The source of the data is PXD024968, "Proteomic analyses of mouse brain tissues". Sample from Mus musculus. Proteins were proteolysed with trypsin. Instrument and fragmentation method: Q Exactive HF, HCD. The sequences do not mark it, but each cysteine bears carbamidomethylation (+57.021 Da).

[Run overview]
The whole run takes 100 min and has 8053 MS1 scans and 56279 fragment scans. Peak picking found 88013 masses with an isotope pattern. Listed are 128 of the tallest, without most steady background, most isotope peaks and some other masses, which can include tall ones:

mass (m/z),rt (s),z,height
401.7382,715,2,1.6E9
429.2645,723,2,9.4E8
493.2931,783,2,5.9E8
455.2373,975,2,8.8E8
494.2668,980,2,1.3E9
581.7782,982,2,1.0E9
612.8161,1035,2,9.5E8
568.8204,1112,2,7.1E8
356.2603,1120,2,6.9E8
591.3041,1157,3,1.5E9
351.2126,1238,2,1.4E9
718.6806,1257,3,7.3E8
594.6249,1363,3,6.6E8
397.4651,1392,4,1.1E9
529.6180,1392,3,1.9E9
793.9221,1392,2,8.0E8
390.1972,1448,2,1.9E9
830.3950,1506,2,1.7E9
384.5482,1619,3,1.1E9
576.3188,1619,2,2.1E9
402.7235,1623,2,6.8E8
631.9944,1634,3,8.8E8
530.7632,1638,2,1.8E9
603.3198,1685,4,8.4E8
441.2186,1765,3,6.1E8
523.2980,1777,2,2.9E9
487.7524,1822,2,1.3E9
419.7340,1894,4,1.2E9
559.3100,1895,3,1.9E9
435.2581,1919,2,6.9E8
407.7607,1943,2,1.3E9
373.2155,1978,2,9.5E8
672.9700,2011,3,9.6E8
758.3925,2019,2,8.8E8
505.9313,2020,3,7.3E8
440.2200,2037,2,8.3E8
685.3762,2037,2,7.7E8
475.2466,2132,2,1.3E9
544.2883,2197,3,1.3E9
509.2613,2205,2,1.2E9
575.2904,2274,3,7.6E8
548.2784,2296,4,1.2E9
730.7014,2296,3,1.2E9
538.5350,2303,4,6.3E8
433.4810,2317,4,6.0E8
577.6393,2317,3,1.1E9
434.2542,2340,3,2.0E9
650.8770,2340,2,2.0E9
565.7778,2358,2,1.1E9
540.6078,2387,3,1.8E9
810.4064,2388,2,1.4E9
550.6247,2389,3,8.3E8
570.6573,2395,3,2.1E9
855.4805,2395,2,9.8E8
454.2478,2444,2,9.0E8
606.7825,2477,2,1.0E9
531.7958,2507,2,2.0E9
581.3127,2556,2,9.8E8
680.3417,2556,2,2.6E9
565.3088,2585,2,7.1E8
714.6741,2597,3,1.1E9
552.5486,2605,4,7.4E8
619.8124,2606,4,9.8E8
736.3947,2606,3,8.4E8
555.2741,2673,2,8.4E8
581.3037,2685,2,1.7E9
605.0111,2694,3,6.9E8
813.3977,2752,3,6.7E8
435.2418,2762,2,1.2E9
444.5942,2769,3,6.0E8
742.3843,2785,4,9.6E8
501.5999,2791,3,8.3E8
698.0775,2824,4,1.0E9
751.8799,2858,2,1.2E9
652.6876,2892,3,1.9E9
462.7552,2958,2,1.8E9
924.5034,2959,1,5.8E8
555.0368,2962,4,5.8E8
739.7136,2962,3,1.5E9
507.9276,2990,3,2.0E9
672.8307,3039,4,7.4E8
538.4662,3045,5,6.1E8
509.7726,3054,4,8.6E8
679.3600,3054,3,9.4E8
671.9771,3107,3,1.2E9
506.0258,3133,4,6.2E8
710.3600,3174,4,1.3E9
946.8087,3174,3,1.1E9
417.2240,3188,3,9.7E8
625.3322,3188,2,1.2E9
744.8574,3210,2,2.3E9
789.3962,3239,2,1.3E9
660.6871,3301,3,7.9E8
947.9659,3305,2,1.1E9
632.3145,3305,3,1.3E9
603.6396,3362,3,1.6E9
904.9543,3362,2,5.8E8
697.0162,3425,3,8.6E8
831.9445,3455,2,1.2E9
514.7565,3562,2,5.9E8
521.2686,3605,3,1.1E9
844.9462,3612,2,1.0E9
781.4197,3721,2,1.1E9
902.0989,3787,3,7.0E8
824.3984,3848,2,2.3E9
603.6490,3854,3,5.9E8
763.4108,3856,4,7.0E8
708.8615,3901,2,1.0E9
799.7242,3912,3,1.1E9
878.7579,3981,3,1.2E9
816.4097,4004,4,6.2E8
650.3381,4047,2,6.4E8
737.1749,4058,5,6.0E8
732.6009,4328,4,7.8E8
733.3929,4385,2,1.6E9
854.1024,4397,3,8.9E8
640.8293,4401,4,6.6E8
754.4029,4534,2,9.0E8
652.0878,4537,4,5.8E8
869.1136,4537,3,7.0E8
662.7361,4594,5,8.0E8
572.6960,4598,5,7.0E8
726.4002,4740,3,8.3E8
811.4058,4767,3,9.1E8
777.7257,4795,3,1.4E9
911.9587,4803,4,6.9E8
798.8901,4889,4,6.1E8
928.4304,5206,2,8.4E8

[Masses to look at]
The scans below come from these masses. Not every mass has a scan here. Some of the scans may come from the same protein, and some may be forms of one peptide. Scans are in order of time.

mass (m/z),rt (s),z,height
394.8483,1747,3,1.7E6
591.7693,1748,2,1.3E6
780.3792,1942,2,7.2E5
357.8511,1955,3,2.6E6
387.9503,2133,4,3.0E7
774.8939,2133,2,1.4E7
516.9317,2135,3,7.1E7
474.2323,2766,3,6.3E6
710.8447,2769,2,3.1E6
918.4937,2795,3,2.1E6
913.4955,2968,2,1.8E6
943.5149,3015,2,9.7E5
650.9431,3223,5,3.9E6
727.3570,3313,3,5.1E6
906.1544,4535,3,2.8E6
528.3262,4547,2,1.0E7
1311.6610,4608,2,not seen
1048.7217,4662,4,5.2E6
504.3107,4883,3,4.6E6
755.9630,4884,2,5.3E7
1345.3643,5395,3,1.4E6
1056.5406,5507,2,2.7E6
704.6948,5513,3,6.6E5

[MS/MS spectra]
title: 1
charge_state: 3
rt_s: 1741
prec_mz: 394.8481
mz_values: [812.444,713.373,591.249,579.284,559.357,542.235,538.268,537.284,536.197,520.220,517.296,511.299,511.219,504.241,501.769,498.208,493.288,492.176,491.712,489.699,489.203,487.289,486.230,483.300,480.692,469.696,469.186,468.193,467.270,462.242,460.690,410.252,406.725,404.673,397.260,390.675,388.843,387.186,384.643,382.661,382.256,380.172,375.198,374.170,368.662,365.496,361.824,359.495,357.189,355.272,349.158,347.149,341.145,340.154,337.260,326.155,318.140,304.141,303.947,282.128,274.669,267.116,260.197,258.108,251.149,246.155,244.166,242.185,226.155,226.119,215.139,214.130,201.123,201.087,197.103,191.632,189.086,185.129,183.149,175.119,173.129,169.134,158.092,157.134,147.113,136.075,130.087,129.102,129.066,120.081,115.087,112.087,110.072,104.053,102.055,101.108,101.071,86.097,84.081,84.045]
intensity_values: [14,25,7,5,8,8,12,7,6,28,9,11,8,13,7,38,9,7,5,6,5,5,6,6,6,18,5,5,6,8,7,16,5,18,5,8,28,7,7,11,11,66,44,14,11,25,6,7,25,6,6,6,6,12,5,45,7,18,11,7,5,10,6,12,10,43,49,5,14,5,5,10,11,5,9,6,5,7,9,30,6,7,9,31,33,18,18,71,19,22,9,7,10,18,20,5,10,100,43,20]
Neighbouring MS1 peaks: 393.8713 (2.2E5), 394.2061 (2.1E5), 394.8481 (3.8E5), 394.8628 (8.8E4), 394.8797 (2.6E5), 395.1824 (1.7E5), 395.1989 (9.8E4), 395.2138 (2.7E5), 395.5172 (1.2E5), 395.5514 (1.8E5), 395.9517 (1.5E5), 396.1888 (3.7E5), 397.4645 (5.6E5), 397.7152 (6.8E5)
Peak assignments:
175.119: y1 +R
246.155: y2 +A
375.198: y3 +E
504.241: y4 +E
384.643: y6^2+ +PE(ca)
491.712: y8^2+ +LT
542.235: y9^2+ +T
361.824: y9^3+
201.123: b2 +VT
158.092: y1-NH3
357.189: y3-H2O
486.230: y4-H2O
173.129: a2
388.843: parent-H2O^3+
84.045: Imm-E-H2O
86.097: Imm-L/I
102.055: Imm-E
112.087: Imm-R-NH3
First choice: VTLTPEEEAR plus a calcium ion in place of two protons (+37.947 Da), site not determined (probable, 90%)

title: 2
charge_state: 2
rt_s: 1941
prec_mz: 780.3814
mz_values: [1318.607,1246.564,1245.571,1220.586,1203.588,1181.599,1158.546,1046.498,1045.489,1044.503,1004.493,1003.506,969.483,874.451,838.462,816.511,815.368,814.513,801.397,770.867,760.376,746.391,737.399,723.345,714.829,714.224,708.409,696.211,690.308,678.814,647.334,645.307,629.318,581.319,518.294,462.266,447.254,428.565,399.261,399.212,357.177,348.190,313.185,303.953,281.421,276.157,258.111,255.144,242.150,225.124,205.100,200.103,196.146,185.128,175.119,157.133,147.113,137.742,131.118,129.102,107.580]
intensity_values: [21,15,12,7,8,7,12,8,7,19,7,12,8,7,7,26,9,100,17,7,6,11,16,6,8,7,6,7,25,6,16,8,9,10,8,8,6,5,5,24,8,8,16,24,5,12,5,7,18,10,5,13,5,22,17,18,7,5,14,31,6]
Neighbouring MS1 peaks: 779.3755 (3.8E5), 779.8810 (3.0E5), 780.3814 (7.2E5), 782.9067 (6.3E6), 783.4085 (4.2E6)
Peak assignments:
147.113: y1 +K
348.190: y3 +NS
447.254: y4 +V
518.294: y5 +A
647.334: y6 +E
746.391: y7 +V
874.451: y8 +Q
1003.506: y9 +E
1203.588: y11 +AE
1318.607: y12 +D
242.150: b2 +LQ
357.177: b3 +D
129.102: y1-H2O
629.318: y6-H2O
714.829: y13-H2O^2+
225.124: b2-NH3
First choice: LQDAEEQVEAVNSK (likely, 75%); or anything else (unlikely, 25%)

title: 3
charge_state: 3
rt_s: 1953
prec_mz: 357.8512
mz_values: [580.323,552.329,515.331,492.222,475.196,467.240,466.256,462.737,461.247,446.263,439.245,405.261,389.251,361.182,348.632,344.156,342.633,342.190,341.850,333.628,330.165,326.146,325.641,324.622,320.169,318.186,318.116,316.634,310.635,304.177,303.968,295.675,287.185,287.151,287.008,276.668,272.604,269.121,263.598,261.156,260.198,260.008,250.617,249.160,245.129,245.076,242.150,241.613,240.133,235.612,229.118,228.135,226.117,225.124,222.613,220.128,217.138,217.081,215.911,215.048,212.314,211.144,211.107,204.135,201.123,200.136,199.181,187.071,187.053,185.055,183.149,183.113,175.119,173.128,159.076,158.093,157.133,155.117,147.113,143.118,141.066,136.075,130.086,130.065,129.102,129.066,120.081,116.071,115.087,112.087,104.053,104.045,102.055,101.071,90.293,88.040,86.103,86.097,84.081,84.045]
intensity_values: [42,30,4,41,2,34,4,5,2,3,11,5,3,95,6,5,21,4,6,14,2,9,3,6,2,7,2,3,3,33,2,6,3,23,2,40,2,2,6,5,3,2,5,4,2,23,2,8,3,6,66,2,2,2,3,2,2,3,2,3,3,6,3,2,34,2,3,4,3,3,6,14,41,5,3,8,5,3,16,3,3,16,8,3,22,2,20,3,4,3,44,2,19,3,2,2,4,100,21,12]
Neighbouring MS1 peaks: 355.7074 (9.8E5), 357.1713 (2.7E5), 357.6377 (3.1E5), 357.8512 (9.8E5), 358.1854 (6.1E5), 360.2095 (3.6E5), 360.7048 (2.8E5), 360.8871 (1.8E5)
Peak assignments:
175.119: y1 +R
361.182: y3 +GE
492.222: y4 +M
462.737: y7^2+ +RYL
304.177: b2 +FR
467.240: b3 +Y
580.323: b4 +L
158.093: y1-NH3
344.156: y3-NH3
475.196: y4-NH3
287.151: b2-NH3
439.245: a3
552.329: a4
159.076: int(GE-CO)
187.071: int(GE)
320.169: int(RY)
84.045: Imm-E-H2O
86.097: Imm-L/I
102.055: Imm-E
104.053: Imm-M
112.087: Imm-R-NH3
120.081: Imm-F
136.075: Imm-Y
First choice: FRYLMGER (confident, 99%)

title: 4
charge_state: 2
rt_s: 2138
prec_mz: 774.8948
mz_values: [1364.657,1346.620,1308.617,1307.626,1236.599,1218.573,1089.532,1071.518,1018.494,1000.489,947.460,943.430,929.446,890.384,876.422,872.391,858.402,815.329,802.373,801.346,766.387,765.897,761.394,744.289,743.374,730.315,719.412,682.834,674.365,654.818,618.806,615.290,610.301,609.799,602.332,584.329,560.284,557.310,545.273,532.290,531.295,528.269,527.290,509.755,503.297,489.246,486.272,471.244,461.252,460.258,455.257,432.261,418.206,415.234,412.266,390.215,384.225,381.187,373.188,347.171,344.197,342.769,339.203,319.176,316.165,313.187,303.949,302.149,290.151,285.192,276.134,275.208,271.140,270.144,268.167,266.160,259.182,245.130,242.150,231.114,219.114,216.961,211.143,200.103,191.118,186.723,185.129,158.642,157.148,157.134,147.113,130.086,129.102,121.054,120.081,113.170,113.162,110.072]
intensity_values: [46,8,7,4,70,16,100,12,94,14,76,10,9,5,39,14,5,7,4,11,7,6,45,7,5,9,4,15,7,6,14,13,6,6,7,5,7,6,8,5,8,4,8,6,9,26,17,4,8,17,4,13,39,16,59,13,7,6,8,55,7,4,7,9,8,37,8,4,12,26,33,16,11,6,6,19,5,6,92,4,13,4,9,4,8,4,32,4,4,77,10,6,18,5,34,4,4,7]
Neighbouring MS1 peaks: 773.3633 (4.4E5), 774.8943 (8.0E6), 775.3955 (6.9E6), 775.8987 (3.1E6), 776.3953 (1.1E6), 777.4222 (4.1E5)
Peak assignments:
147.113: y1 +K
275.208: y2 +K
412.266: y3 +H
527.290: y4 +D
674.365: y5 +F
761.394: y6 +S
876.422: y7 +D
947.460: y8 +A
1018.494: y9 +A
509.755: y9^2+
1089.532: y10 +A
545.273: y10^2+
1236.599: y11 +F
618.806: y11^2+
1364.657: y13 +GA
682.834: y13^2+
185.129: b2 +AI
242.150: b3 +G
313.187: b4 +A
460.258: b5 +F
531.295: b6 +A
602.332: b7 +A
129.102: y1-H2O
130.086: y1-NH3
929.446: y8-H2O
1000.489: y9-H2O
1071.518: y10-H2O
609.799: y11-H2O^2+
157.134: a2
285.192: a4
432.261: a5
503.297: a6
765.897: parent-H2O^2+
766.387: parent-NH3^2+
191.118: int(AF-CO)
219.114: int(AF)
266.160: int(HK)
276.134: int(GAF)
290.151: int(AFA)
347.171: int(GAFA)
381.187: int(DHK)
110.072: Imm-H
120.081: Imm-F
610.301: y11-H2O^2+ M+1
First choice: AIGAFAAADSFDHKK (confident, 99%)

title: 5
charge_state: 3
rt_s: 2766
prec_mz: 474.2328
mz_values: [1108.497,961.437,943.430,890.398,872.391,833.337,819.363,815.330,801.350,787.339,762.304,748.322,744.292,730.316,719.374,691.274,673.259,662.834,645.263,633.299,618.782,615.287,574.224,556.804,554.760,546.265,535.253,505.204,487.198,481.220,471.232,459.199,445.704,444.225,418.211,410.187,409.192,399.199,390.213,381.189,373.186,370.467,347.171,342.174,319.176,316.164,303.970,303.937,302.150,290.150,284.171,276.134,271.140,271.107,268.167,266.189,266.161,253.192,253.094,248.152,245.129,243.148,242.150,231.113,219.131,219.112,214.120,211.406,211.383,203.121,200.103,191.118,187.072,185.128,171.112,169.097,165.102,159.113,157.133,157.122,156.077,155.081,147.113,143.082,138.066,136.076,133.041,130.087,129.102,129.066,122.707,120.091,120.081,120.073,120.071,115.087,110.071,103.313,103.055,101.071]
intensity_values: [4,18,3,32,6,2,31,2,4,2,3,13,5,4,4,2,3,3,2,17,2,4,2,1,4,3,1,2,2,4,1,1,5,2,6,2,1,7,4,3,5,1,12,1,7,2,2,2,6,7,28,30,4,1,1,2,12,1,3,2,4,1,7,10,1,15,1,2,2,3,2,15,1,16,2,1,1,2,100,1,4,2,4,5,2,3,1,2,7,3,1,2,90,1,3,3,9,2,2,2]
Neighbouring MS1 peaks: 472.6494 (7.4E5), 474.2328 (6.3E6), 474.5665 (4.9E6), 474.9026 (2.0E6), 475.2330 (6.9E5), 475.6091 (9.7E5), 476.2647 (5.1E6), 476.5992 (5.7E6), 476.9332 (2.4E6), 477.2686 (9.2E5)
Against scan 4, the neutral mass is about 128.10 Da lighter. The peaks in common include that scan's b2, b3 and y1. Moved by the same mass: scan 4's y3 to 284.171 (y2 here), y4 to 399.199 (y3 here), y5 to 546.265 (y4 here), y6 to 633.299 (y5 here), y7 to 748.322 (y6 here).
Peak assignments:
147.113: y1 +K
284.171: y2 +H
399.199: y3 +D
200.103: y3^2+
546.265: y4 +F
633.299: y5 +S
748.322: y6 +D
819.363: y7 +A
410.187: y7^2+
890.398: y8 +A
445.704: y8^2+
961.437: y9 +A
481.220: y9^2+
1108.497: y10 +F
554.760: y10^2+
618.782: y12^2+ +GA
185.128: b2 +AI
242.150: b3 +G
129.102: y1-H2O
130.087: y1-NH3
266.161: y2-H2O
381.189: y3-H2O
615.287: y5-H2O
730.316: y6-H2O
801.350: y7-H2O
872.391: y8-H2O
943.430: y9-H2O
157.133: a2
101.071: int(GA-CO)
115.087: int(AA-CO)
129.066: int(GA)
143.082: int(AA)
171.112: int(IG)
187.072: int(AD)
191.118: int(AF-CO)
214.120: int(AAA)
219.112: int(AF)
253.094: int(DH)
276.134: int(GAF)
290.150: int(AFA)
347.171: int(GAFA)
110.071: Imm-H
120.081: Imm-F
First choice: AIGAFAAADSFDHK (confident, 99%)

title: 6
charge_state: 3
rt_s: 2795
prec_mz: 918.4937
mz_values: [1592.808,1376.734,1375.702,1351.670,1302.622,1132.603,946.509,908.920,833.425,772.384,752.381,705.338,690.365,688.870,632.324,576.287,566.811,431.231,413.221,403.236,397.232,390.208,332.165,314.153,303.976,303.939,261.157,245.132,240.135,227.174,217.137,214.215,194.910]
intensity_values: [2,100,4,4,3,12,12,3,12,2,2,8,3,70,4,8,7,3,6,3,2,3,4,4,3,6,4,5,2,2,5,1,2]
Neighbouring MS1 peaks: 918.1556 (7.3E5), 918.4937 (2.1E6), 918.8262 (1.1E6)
Peak assignments: no assignments
First choice: none found

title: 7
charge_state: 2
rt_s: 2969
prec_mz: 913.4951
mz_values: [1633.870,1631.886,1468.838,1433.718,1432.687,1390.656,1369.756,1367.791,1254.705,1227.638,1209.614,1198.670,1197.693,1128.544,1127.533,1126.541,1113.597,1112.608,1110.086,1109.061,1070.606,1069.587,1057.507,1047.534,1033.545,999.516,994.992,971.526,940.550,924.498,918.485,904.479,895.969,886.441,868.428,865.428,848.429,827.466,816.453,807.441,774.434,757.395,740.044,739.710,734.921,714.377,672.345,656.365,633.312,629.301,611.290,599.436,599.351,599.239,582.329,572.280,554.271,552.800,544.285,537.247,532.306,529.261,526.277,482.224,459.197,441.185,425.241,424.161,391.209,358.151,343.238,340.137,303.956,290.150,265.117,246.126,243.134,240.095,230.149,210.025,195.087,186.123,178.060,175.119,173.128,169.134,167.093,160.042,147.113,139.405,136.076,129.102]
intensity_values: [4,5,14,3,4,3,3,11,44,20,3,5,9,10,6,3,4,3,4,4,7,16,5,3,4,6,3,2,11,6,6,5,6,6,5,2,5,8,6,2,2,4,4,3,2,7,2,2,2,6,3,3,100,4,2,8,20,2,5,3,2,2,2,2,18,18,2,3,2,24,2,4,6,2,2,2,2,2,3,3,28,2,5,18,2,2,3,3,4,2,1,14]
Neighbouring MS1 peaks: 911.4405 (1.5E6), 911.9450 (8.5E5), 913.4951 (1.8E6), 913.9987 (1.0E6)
Peak assignments:
175.119: y1 +R
290.150: y2 +D
599.351: y5 +PVL
714.377: y6 +D
827.466: y7 +I
940.550: y8 +I
1069.587: y9 +E
1197.693: y10 +K
1254.705: y11 +G
1367.791: y12 +I
1468.838: y13 +T
734.921: y13^2+
1631.886: y14 +Y
816.453: y14^2+
195.087: b2 +GH
358.151: b3 +Y
459.197: b4 +T
572.280: b5 +I
629.301: b6 +G
757.395: b7 +K
886.441: b8 +E
999.516: b9 +I
1112.608: b10 +I
1227.638: b11 +D
582.329: y5-NH3
807.441: y14-H2O^2+
340.137: b3-H2O
441.185: b4-H2O
554.271: b5-H2O
611.290: b6-H2O
868.428: b8-H2O
1209.614: b11-H2O
1633.870: b15-H2O
167.093: a2
544.285: a5
971.526: a9
904.479: parent-H2O^2+
186.123: int(GK)
243.134: int(EI)
265.117: int(YT)
425.241: int(IDPV)
136.076: Imm-Y
First choice: GHYTIGKEIIDPVLDR (confident, 99%)

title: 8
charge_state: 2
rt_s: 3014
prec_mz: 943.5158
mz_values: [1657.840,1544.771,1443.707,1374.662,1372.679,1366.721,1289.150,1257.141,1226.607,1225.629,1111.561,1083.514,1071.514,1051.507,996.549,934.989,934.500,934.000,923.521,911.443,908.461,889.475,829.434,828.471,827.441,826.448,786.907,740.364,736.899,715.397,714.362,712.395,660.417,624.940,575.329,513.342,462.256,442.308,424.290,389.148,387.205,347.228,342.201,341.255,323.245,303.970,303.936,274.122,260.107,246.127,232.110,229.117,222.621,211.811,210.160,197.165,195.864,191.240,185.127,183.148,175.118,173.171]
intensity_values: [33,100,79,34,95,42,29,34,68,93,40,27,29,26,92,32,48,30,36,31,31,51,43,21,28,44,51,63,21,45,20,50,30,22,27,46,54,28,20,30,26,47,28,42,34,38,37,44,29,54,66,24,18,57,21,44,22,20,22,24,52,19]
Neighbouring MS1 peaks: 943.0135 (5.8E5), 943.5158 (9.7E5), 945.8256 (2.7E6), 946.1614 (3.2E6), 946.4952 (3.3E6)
Peak assignments: no assignments
First choice: none found

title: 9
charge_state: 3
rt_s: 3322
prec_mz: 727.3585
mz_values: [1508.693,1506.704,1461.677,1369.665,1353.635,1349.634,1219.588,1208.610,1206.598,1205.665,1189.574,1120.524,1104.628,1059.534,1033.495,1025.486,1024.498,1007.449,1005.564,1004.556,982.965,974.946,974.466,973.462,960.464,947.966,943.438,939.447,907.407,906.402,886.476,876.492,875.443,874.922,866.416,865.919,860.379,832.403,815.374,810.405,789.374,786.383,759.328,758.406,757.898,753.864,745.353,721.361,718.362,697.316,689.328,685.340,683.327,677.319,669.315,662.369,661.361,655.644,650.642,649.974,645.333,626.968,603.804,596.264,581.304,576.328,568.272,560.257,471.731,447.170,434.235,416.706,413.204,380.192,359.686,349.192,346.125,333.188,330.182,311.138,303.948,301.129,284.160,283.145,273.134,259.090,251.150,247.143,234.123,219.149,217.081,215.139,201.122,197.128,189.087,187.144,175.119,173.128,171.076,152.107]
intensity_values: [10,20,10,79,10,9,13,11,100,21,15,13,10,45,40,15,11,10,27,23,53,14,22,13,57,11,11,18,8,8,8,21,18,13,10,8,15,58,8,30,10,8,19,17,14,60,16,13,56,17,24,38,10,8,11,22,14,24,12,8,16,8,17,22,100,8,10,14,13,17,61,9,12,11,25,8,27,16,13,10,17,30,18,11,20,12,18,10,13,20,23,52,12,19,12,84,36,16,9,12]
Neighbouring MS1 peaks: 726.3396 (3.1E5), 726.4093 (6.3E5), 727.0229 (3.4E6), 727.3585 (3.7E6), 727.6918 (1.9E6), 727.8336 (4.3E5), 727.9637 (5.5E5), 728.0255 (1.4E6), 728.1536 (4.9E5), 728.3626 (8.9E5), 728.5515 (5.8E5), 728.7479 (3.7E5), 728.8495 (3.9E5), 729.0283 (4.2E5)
Peak assignments: no assignments
First choice: no peptide assigned
Some peaks fit a peptide that may have been co-isolated: ITSEELHYFVQNHFTSAR/3 at m/z 727.02, with y1 175.119, b2 215.139, y3 333.188, y4 434.235, b5 560.257, y5 581.304, y6 718.362, y7 832.403, y8 960.464, b8 973.462, y9 1059.534, b9 1120.524, y10 1206.598, y11 1369.665

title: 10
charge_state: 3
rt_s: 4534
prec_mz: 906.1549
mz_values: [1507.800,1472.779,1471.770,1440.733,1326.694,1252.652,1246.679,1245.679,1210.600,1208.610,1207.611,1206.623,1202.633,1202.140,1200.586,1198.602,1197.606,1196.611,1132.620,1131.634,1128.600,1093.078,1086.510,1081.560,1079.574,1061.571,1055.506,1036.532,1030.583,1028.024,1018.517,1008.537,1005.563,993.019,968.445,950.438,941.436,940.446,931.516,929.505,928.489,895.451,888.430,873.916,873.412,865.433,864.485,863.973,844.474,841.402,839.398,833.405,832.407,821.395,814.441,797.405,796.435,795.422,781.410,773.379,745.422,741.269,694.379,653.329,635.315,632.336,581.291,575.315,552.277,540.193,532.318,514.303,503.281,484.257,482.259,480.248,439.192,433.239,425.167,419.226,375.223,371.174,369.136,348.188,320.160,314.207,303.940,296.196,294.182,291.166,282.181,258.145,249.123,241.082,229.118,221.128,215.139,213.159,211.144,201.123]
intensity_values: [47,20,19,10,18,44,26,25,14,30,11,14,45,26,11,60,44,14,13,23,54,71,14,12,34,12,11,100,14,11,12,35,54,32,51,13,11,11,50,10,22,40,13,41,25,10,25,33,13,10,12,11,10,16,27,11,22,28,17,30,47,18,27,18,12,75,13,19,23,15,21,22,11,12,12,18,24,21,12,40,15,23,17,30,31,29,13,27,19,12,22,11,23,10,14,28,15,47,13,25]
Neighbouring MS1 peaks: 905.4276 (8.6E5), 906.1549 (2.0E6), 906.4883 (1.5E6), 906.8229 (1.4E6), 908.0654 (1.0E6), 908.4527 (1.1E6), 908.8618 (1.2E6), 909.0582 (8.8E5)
Peak assignments:
291.166: y3 +GSK
348.188: y4 +G
419.226: y5 +A
575.315: y7 +GV
632.336: y8 +G
745.422: y9 +I
844.474: y10 +V
931.516: y11 +S
1030.583: y12 +V
1131.634: y13 +T
1246.679: y14 +D
1471.770: y16 +PQ
814.441: y17^2+ +R
863.973: y18^2+ +V
928.489: y19^2+ +E
993.019: y20^2+ +E
1036.532: y21^2+ +S
1093.078: y22^2+ +L
1128.600: y23^2+ +A
1202.140: y24^2+ +F
1252.652: y25^2+ +T
213.159: b2 +VL
314.207: b3 +T
532.318: b5 +FA
1245.679: b11
1028.024: y21-NH3^2+
296.196: b3-H2O
514.303: b5-H2O
320.160: int(TFA)
1202.633: y24^2+ M+1
1472.779: y16 M+1
First choice: VLTFALSEEVRPQDTVSVIGGVAGGSK (confident, 99%)

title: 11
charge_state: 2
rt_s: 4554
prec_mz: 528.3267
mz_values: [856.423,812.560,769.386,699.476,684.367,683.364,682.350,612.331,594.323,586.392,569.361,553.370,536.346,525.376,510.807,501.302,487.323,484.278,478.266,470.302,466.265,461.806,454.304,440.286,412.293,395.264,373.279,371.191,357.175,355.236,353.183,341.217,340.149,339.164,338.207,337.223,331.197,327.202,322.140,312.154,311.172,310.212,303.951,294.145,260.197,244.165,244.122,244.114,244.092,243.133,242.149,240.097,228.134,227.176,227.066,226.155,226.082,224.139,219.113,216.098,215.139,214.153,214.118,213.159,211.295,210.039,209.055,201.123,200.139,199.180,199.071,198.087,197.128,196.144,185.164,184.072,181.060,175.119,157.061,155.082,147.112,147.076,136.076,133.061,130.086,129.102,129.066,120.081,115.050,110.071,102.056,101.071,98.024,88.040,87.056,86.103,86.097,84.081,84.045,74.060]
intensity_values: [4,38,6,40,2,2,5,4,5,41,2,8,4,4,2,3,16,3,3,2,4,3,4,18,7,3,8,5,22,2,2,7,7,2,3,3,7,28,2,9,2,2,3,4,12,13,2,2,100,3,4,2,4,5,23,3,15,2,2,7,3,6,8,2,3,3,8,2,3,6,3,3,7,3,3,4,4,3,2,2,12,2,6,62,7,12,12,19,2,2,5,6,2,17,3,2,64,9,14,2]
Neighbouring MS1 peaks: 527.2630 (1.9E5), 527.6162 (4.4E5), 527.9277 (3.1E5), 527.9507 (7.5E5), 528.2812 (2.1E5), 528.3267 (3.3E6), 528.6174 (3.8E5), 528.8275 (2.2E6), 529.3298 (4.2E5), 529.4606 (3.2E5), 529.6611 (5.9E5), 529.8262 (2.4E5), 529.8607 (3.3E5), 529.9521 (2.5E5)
Peak assignments:
147.112: y1 +K
260.197: y2 +L
373.279: y3 +L
487.323: y4 +N
244.165: y4^2+
586.392: y5 +V
699.476: y6 +I
812.560: y7 +L
244.092: b2 +DQ
357.175: b3 +L
129.102: y1-H2O
130.086: y1-NH3
470.302: y4-NH3
569.361: y5-NH3
226.082: b2-H2O
227.066: b2-NH3
339.164: b3-H2O
340.149: b3-NH3
88.040: a1
216.098: a2
185.164: int(IV-CO)
199.180: int(LI-CO)
200.139: int(NL-CO)
213.159: int(IV)
214.118: int(VN)
227.176: int(LI)
228.134: int(NL)
327.202: int(IVN)
341.217: int(NLL)
440.286: int(LIVN)
454.304: int(QLIV)
84.045: Imm-Q-NH3
84.081: Imm-K-NH3
86.097: Imm-L/I
87.056: Imm-N
101.071: Imm-Q
First choice: DQLIVNLLK (confident, 99%)
Likely also present: QIIEQLSSGFFSPK/3 at m/z 527.61, with b2 242.149, y3 331.197, b3 355.236, y4 478.266, b4 484.278, b5 612.331, y6 682.350, y7 769.386, y8 856.423

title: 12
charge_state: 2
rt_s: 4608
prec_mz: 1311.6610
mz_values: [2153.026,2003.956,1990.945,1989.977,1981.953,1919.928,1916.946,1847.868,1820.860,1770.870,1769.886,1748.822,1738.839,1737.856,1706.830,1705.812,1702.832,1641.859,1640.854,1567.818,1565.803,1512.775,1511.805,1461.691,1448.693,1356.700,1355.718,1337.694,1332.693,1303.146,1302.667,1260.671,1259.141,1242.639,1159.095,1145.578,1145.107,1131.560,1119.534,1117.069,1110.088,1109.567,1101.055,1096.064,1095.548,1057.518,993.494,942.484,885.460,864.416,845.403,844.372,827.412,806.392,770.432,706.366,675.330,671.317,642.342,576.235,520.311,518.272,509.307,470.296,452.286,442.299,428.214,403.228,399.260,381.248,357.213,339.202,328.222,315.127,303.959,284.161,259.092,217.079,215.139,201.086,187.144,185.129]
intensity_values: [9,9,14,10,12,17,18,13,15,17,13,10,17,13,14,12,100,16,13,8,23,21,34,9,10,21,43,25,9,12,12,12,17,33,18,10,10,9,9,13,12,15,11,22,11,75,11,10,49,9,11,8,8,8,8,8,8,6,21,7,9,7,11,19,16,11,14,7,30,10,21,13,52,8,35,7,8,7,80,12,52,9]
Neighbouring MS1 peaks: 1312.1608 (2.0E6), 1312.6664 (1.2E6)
Peak assignments:
518.272: y5
706.366: y7 +ST
1565.803: y15
1737.856: y17 +GD
2153.026: y21
215.139: b2 +TL
328.222: b3 +L
399.260: b4 +A
470.296: b5 +A
642.342: b7 +GD
770.432: b8 +K
885.460: b9 +D
942.484: b10 +G
1057.518: b11 +D
1242.639: b13 +GK
1355.718: b14 +I
1511.805: b16 +GV
1640.854: b17 +E
1769.886: b18 +E
1916.946: b19 +F
2003.956: b20 +S
1109.567: b22^2+ +TL
1159.095: b23^2+ +V
1259.141: b25^2+ +AE
217.079: y2-H2O
381.248: b4-H2O
452.286: b5-H2O
509.307: b6-H2O
1337.694: b14-H2O
993.494: b20-H2O^2+
1101.055: b22-NH3^2+
187.144: a2
442.299: a5
1302.667: parent-H2O^2+
1303.146: parent-NH3^2+
185.129: int(LA)
201.086: int(AE)
259.092: int(EE)
315.127: int(AAGD)
1641.859: b17 M+1
First choice: TLLAAGDKDGDGKIGVEEFSTLVAES (confident, 99%)

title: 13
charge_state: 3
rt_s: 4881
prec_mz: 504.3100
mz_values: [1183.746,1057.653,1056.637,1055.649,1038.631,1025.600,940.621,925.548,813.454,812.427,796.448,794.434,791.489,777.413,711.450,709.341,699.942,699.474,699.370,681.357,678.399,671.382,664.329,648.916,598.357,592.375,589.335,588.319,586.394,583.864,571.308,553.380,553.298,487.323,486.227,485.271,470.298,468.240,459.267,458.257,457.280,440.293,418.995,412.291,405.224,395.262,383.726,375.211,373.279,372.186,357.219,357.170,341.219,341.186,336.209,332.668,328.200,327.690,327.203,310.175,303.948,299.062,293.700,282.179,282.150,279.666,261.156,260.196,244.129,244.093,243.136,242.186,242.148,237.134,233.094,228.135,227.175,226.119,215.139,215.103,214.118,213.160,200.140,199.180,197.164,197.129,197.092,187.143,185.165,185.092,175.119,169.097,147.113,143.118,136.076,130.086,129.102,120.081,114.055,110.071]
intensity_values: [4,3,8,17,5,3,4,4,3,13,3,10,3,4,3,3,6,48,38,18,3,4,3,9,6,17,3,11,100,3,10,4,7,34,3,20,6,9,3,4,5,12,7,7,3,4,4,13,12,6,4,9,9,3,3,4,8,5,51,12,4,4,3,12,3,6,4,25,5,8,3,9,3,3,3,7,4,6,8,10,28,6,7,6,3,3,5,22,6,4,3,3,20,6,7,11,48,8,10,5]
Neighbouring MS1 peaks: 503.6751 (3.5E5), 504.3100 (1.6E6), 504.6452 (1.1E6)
Relative to scan 11, this peptide measures about 455.27 Da heavier. The peaks in common include scan 11's y1, y2, y3, y4, y5 and y6. Moved by the same mass: that scan's b2 to 699.370 (b6 here).
Peak assignments:
147.113: y1 +K
260.196: y2 +L
373.279: y3 +L
187.143: y3^2+
487.323: y4 +N
586.394: y5 +V
293.700: y5^2+
699.474: y6 +I
940.621: y8 +QL
1055.649: y9 +D
1183.746: y10 +K
592.375: y10^2+
648.916: y11^2+ +L
114.055: b1 +(ac)-A
215.103: b2 +T
571.308: b5 +LKD
699.370: b6 +Q
925.548: b8 +LI
129.102: y1-H2O
130.086: y1-NH3
242.186: y2-H2O
470.298: y4-NH3
1038.631: y9-NH3
583.864: y10-NH3^2+
197.092: b2-H2O
310.175: b3-H2O
553.298: b5-H2O
681.357: b6-H2O
341.186: b6-H2O^2+
794.434: b7-H2O
185.165: int(IV-CO)
197.129: int(TL-H2O)
199.180: int(LI-CO)
200.140: int(NL-CO)
213.160: int(IV)
214.118: int(VN)
215.139: int(TL)
227.175: int(LI)
228.135: int(NL)
244.093: int(DQ)
244.129: int(KD)
327.203: int(IVN)
341.219: int(NLL)
372.186: int(KDQ)
485.271: int(LKDQ)
First choice: (ac)-ATLKDQLIVNLLK (confident, 99%)

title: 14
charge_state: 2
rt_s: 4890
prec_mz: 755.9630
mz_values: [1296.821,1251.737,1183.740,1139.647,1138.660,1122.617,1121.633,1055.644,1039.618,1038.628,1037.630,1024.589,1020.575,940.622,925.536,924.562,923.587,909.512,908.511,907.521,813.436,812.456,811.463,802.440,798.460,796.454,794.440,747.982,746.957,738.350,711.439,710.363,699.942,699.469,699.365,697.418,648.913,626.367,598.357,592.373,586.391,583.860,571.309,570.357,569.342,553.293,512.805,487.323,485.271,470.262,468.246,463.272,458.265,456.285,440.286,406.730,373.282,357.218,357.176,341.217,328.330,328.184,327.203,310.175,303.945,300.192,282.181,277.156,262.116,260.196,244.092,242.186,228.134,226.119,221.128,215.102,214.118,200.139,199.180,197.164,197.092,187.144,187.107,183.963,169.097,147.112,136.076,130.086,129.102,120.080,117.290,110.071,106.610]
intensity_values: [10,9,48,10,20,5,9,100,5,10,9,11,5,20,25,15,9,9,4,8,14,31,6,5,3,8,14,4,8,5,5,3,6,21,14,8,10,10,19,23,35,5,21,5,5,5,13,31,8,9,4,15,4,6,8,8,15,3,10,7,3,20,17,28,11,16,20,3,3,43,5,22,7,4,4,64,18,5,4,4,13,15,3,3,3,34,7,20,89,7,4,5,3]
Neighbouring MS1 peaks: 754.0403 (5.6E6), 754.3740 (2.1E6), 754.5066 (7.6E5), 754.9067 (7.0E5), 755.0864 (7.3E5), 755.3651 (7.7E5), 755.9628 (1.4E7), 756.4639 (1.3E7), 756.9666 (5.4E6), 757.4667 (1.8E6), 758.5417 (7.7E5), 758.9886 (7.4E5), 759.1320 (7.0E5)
Same neutral mass as scan 13, at another charge and at about the same time. Recurring here: scan 13's y4, y5, y6, y8, y9, y10, y10^2+ and y11^2+.
Peak assignments:
147.112: y1 +K
260.196: y2 +L
373.282: y3 +L
487.323: y4 +N
586.391: y5 +V
699.469: y6 +I
940.622: y8 +QL
1055.644: y9 +D
1183.740: y10 +K
592.373: y10^2+
1296.821: y11 +L
648.913: y11^2+
215.102: b2 +(ac)-AT
328.184: b3 +L
456.285: b4 +K
571.309: b5 +D
699.365: b6 +Q
812.456: b7 +L
406.730: b7^2+
925.536: b8 +I
463.272: b8^2+
1024.589: b9 +V
512.805: b9^2+
1138.660: b10 +N
1251.737: b11 +L
626.367: b11^2+
129.102: y1-H2O
130.086: y1-NH3
242.186: y2-H2O
923.587: y8-NH3
1037.630: y9-H2O
1038.628: y9-NH3
583.860: y10-NH3^2+
197.092: b2-H2O
310.175: b3-H2O
553.293: b5-H2O
794.440: b7-H2O
907.521: b8-H2O
908.511: b8-NH3
1121.633: b10-NH3
187.107: a2
300.192: a3
746.957: parent-H2O^2+
200.139: int(NL-CO)
214.118: int(VN)
228.134: int(NL)
244.092: int(DQ)
327.203: int(IVN)
341.217: int(NLL)
357.176: int(DQL)
440.286: int(LIVN)
470.262: int(DQLI)
485.271: int(LKDQ)
First choice: (ac)-ATLKDQLIVNLLK (confident, 99%)

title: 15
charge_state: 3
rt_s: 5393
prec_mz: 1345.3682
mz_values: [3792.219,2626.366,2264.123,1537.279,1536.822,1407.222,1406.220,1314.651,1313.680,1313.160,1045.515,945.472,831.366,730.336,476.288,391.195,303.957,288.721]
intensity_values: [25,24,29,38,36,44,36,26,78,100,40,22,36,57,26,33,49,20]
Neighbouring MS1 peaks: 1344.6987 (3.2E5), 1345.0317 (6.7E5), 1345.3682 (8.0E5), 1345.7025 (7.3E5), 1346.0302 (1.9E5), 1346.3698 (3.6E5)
Peak assignments:
730.336: y6
831.366: y7 +T
1045.515: y9 +TL
1313.160: y24^2+
1406.220: y26^2+ +SV
391.195: b4
First choice: GLYGINEDVFLSVPCILGQNGISDVVKVTLTPEEEAR isolated at M+2 (possible, 55%); or anything else (possible, 45%)

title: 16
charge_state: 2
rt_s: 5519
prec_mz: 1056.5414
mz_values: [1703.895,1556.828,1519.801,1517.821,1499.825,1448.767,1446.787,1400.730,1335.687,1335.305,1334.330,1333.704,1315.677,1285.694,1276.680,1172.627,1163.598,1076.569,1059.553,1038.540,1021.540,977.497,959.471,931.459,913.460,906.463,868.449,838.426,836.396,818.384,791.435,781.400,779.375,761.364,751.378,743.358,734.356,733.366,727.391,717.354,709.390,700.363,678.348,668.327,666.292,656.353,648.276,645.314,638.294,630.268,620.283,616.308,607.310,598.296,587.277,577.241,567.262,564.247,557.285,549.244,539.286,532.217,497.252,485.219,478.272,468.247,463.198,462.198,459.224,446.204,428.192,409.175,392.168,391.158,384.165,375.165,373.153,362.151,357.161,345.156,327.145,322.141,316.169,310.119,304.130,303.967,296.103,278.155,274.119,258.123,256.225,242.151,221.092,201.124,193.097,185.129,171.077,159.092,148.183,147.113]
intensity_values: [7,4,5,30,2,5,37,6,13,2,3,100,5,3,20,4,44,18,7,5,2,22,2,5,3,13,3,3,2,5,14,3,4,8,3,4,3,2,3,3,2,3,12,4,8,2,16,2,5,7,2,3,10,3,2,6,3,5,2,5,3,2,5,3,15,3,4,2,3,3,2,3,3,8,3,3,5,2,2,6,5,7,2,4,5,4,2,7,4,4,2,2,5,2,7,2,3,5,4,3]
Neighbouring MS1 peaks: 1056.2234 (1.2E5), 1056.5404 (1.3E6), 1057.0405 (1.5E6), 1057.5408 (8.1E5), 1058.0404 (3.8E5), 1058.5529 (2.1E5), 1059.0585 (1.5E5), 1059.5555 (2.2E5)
Peak assignments:
147.113: y1 +K
278.155: y2 +M
478.272: y4 +SI
607.310: y5 +E
678.348: y6 +A
791.435: y7 +L
906.463: y8 +D
977.497: y9 +A
1076.569: y10 +V
1163.598: y11 +S
1276.680: y12 +L
1333.704: y13 +G
1446.787: y14 +I
1517.821: y15 +A
1703.895: y16 +W
221.092: b2 +GY
322.141: b3 +T
409.175: b4 +S
666.292: b6 +WA
779.375: b7 +I
836.396: b8 +G
1059.553: y10-NH3
1499.825: y15-H2O
304.130: b3-H2O
391.158: b4-H2O
577.241: b5-H2O
648.276: b6-H2O
761.364: b7-H2O
818.384: b8-H2O
931.459: b9-H2O
193.097: a2
638.294: a6
751.378: a7
185.129: int(AI)
201.124: int(LS)
242.151: int(AIG)
258.123: int(WA)
274.119: int(SW)
327.145: int(SWA-H2O)
345.156: int(SWA)
375.165: int(TSW)
446.204: int(TSWA)
159.092: Imm-W
First choice: GYTSWAIGLSVADLAESIMK (confident, 99%)

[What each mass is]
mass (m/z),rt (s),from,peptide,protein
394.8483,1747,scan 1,"VTLTPEEEAR, carrying a calcium ion in place of two protons (+37.947 Da) at an undetermined site",Ldha
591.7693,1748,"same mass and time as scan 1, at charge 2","VTLTPEEEAR plus a calcium ion in place of two protons (+37.947 Da), site not determined",Ldha
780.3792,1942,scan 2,LQDAEEQVEAVNSK (uncertain),-
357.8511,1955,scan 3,FRYLMGER,Ldha
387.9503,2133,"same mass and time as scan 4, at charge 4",AIGAFAAADSFDHKK,Pvalb
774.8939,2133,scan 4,AIGAFAAADSFDHKK,Pvalb
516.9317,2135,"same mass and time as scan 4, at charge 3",AIGAFAAADSFDHKK,Pvalb
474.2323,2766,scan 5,AIGAFAAADSFDHK,Pvalb
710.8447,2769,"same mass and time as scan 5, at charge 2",AIGAFAAADSFDHK,Pvalb
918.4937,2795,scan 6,unassigned,-
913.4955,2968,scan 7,GHYTIGKEIIDPVLDR,Tuba4a
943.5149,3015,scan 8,unassigned,-
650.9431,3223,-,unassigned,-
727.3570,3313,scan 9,unassigned,-
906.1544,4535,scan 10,VLTFALSEEVRPQDTVSVIGGVAGGSK,Npepps
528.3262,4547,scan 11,DQLIVNLLK,Ldha
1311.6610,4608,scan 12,TLLAAGDKDGDGKIGVEEFSTLVAES,Pvalb
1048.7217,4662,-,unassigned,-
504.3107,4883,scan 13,(ac)-ATLKDQLIVNLLK,Ldha
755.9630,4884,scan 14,(ac)-ATLKDQLIVNLLK,Ldha
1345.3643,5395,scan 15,GLYGINEDVFLSVPCILGQNGISDVVKVTLTPEEEAR isolated at M+2 (uncertain),"Ldha, if the peptide is right"
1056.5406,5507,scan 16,GYTSWAIGLSVADLAESIMK,Ldha
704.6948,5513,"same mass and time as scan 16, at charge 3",GYTSWAIGLSVADLAESIMK,Ldha

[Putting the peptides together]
- Scans 1, 3, 11, 13, 14 and 16: 5 peptides of L-lactate dehydrogenase A chain (Ldha, P06151). These scans cover residues 2-14, 170-177, 246-265 and 306-315 of its 332 residues. Scan 15 may belong here too.
- Scans 4, 5 and 12: 3 peptides of Parvalbumin alpha (Pvalb, P32848). These scans cover residues 15-29 and 85-110 of its 110 residues.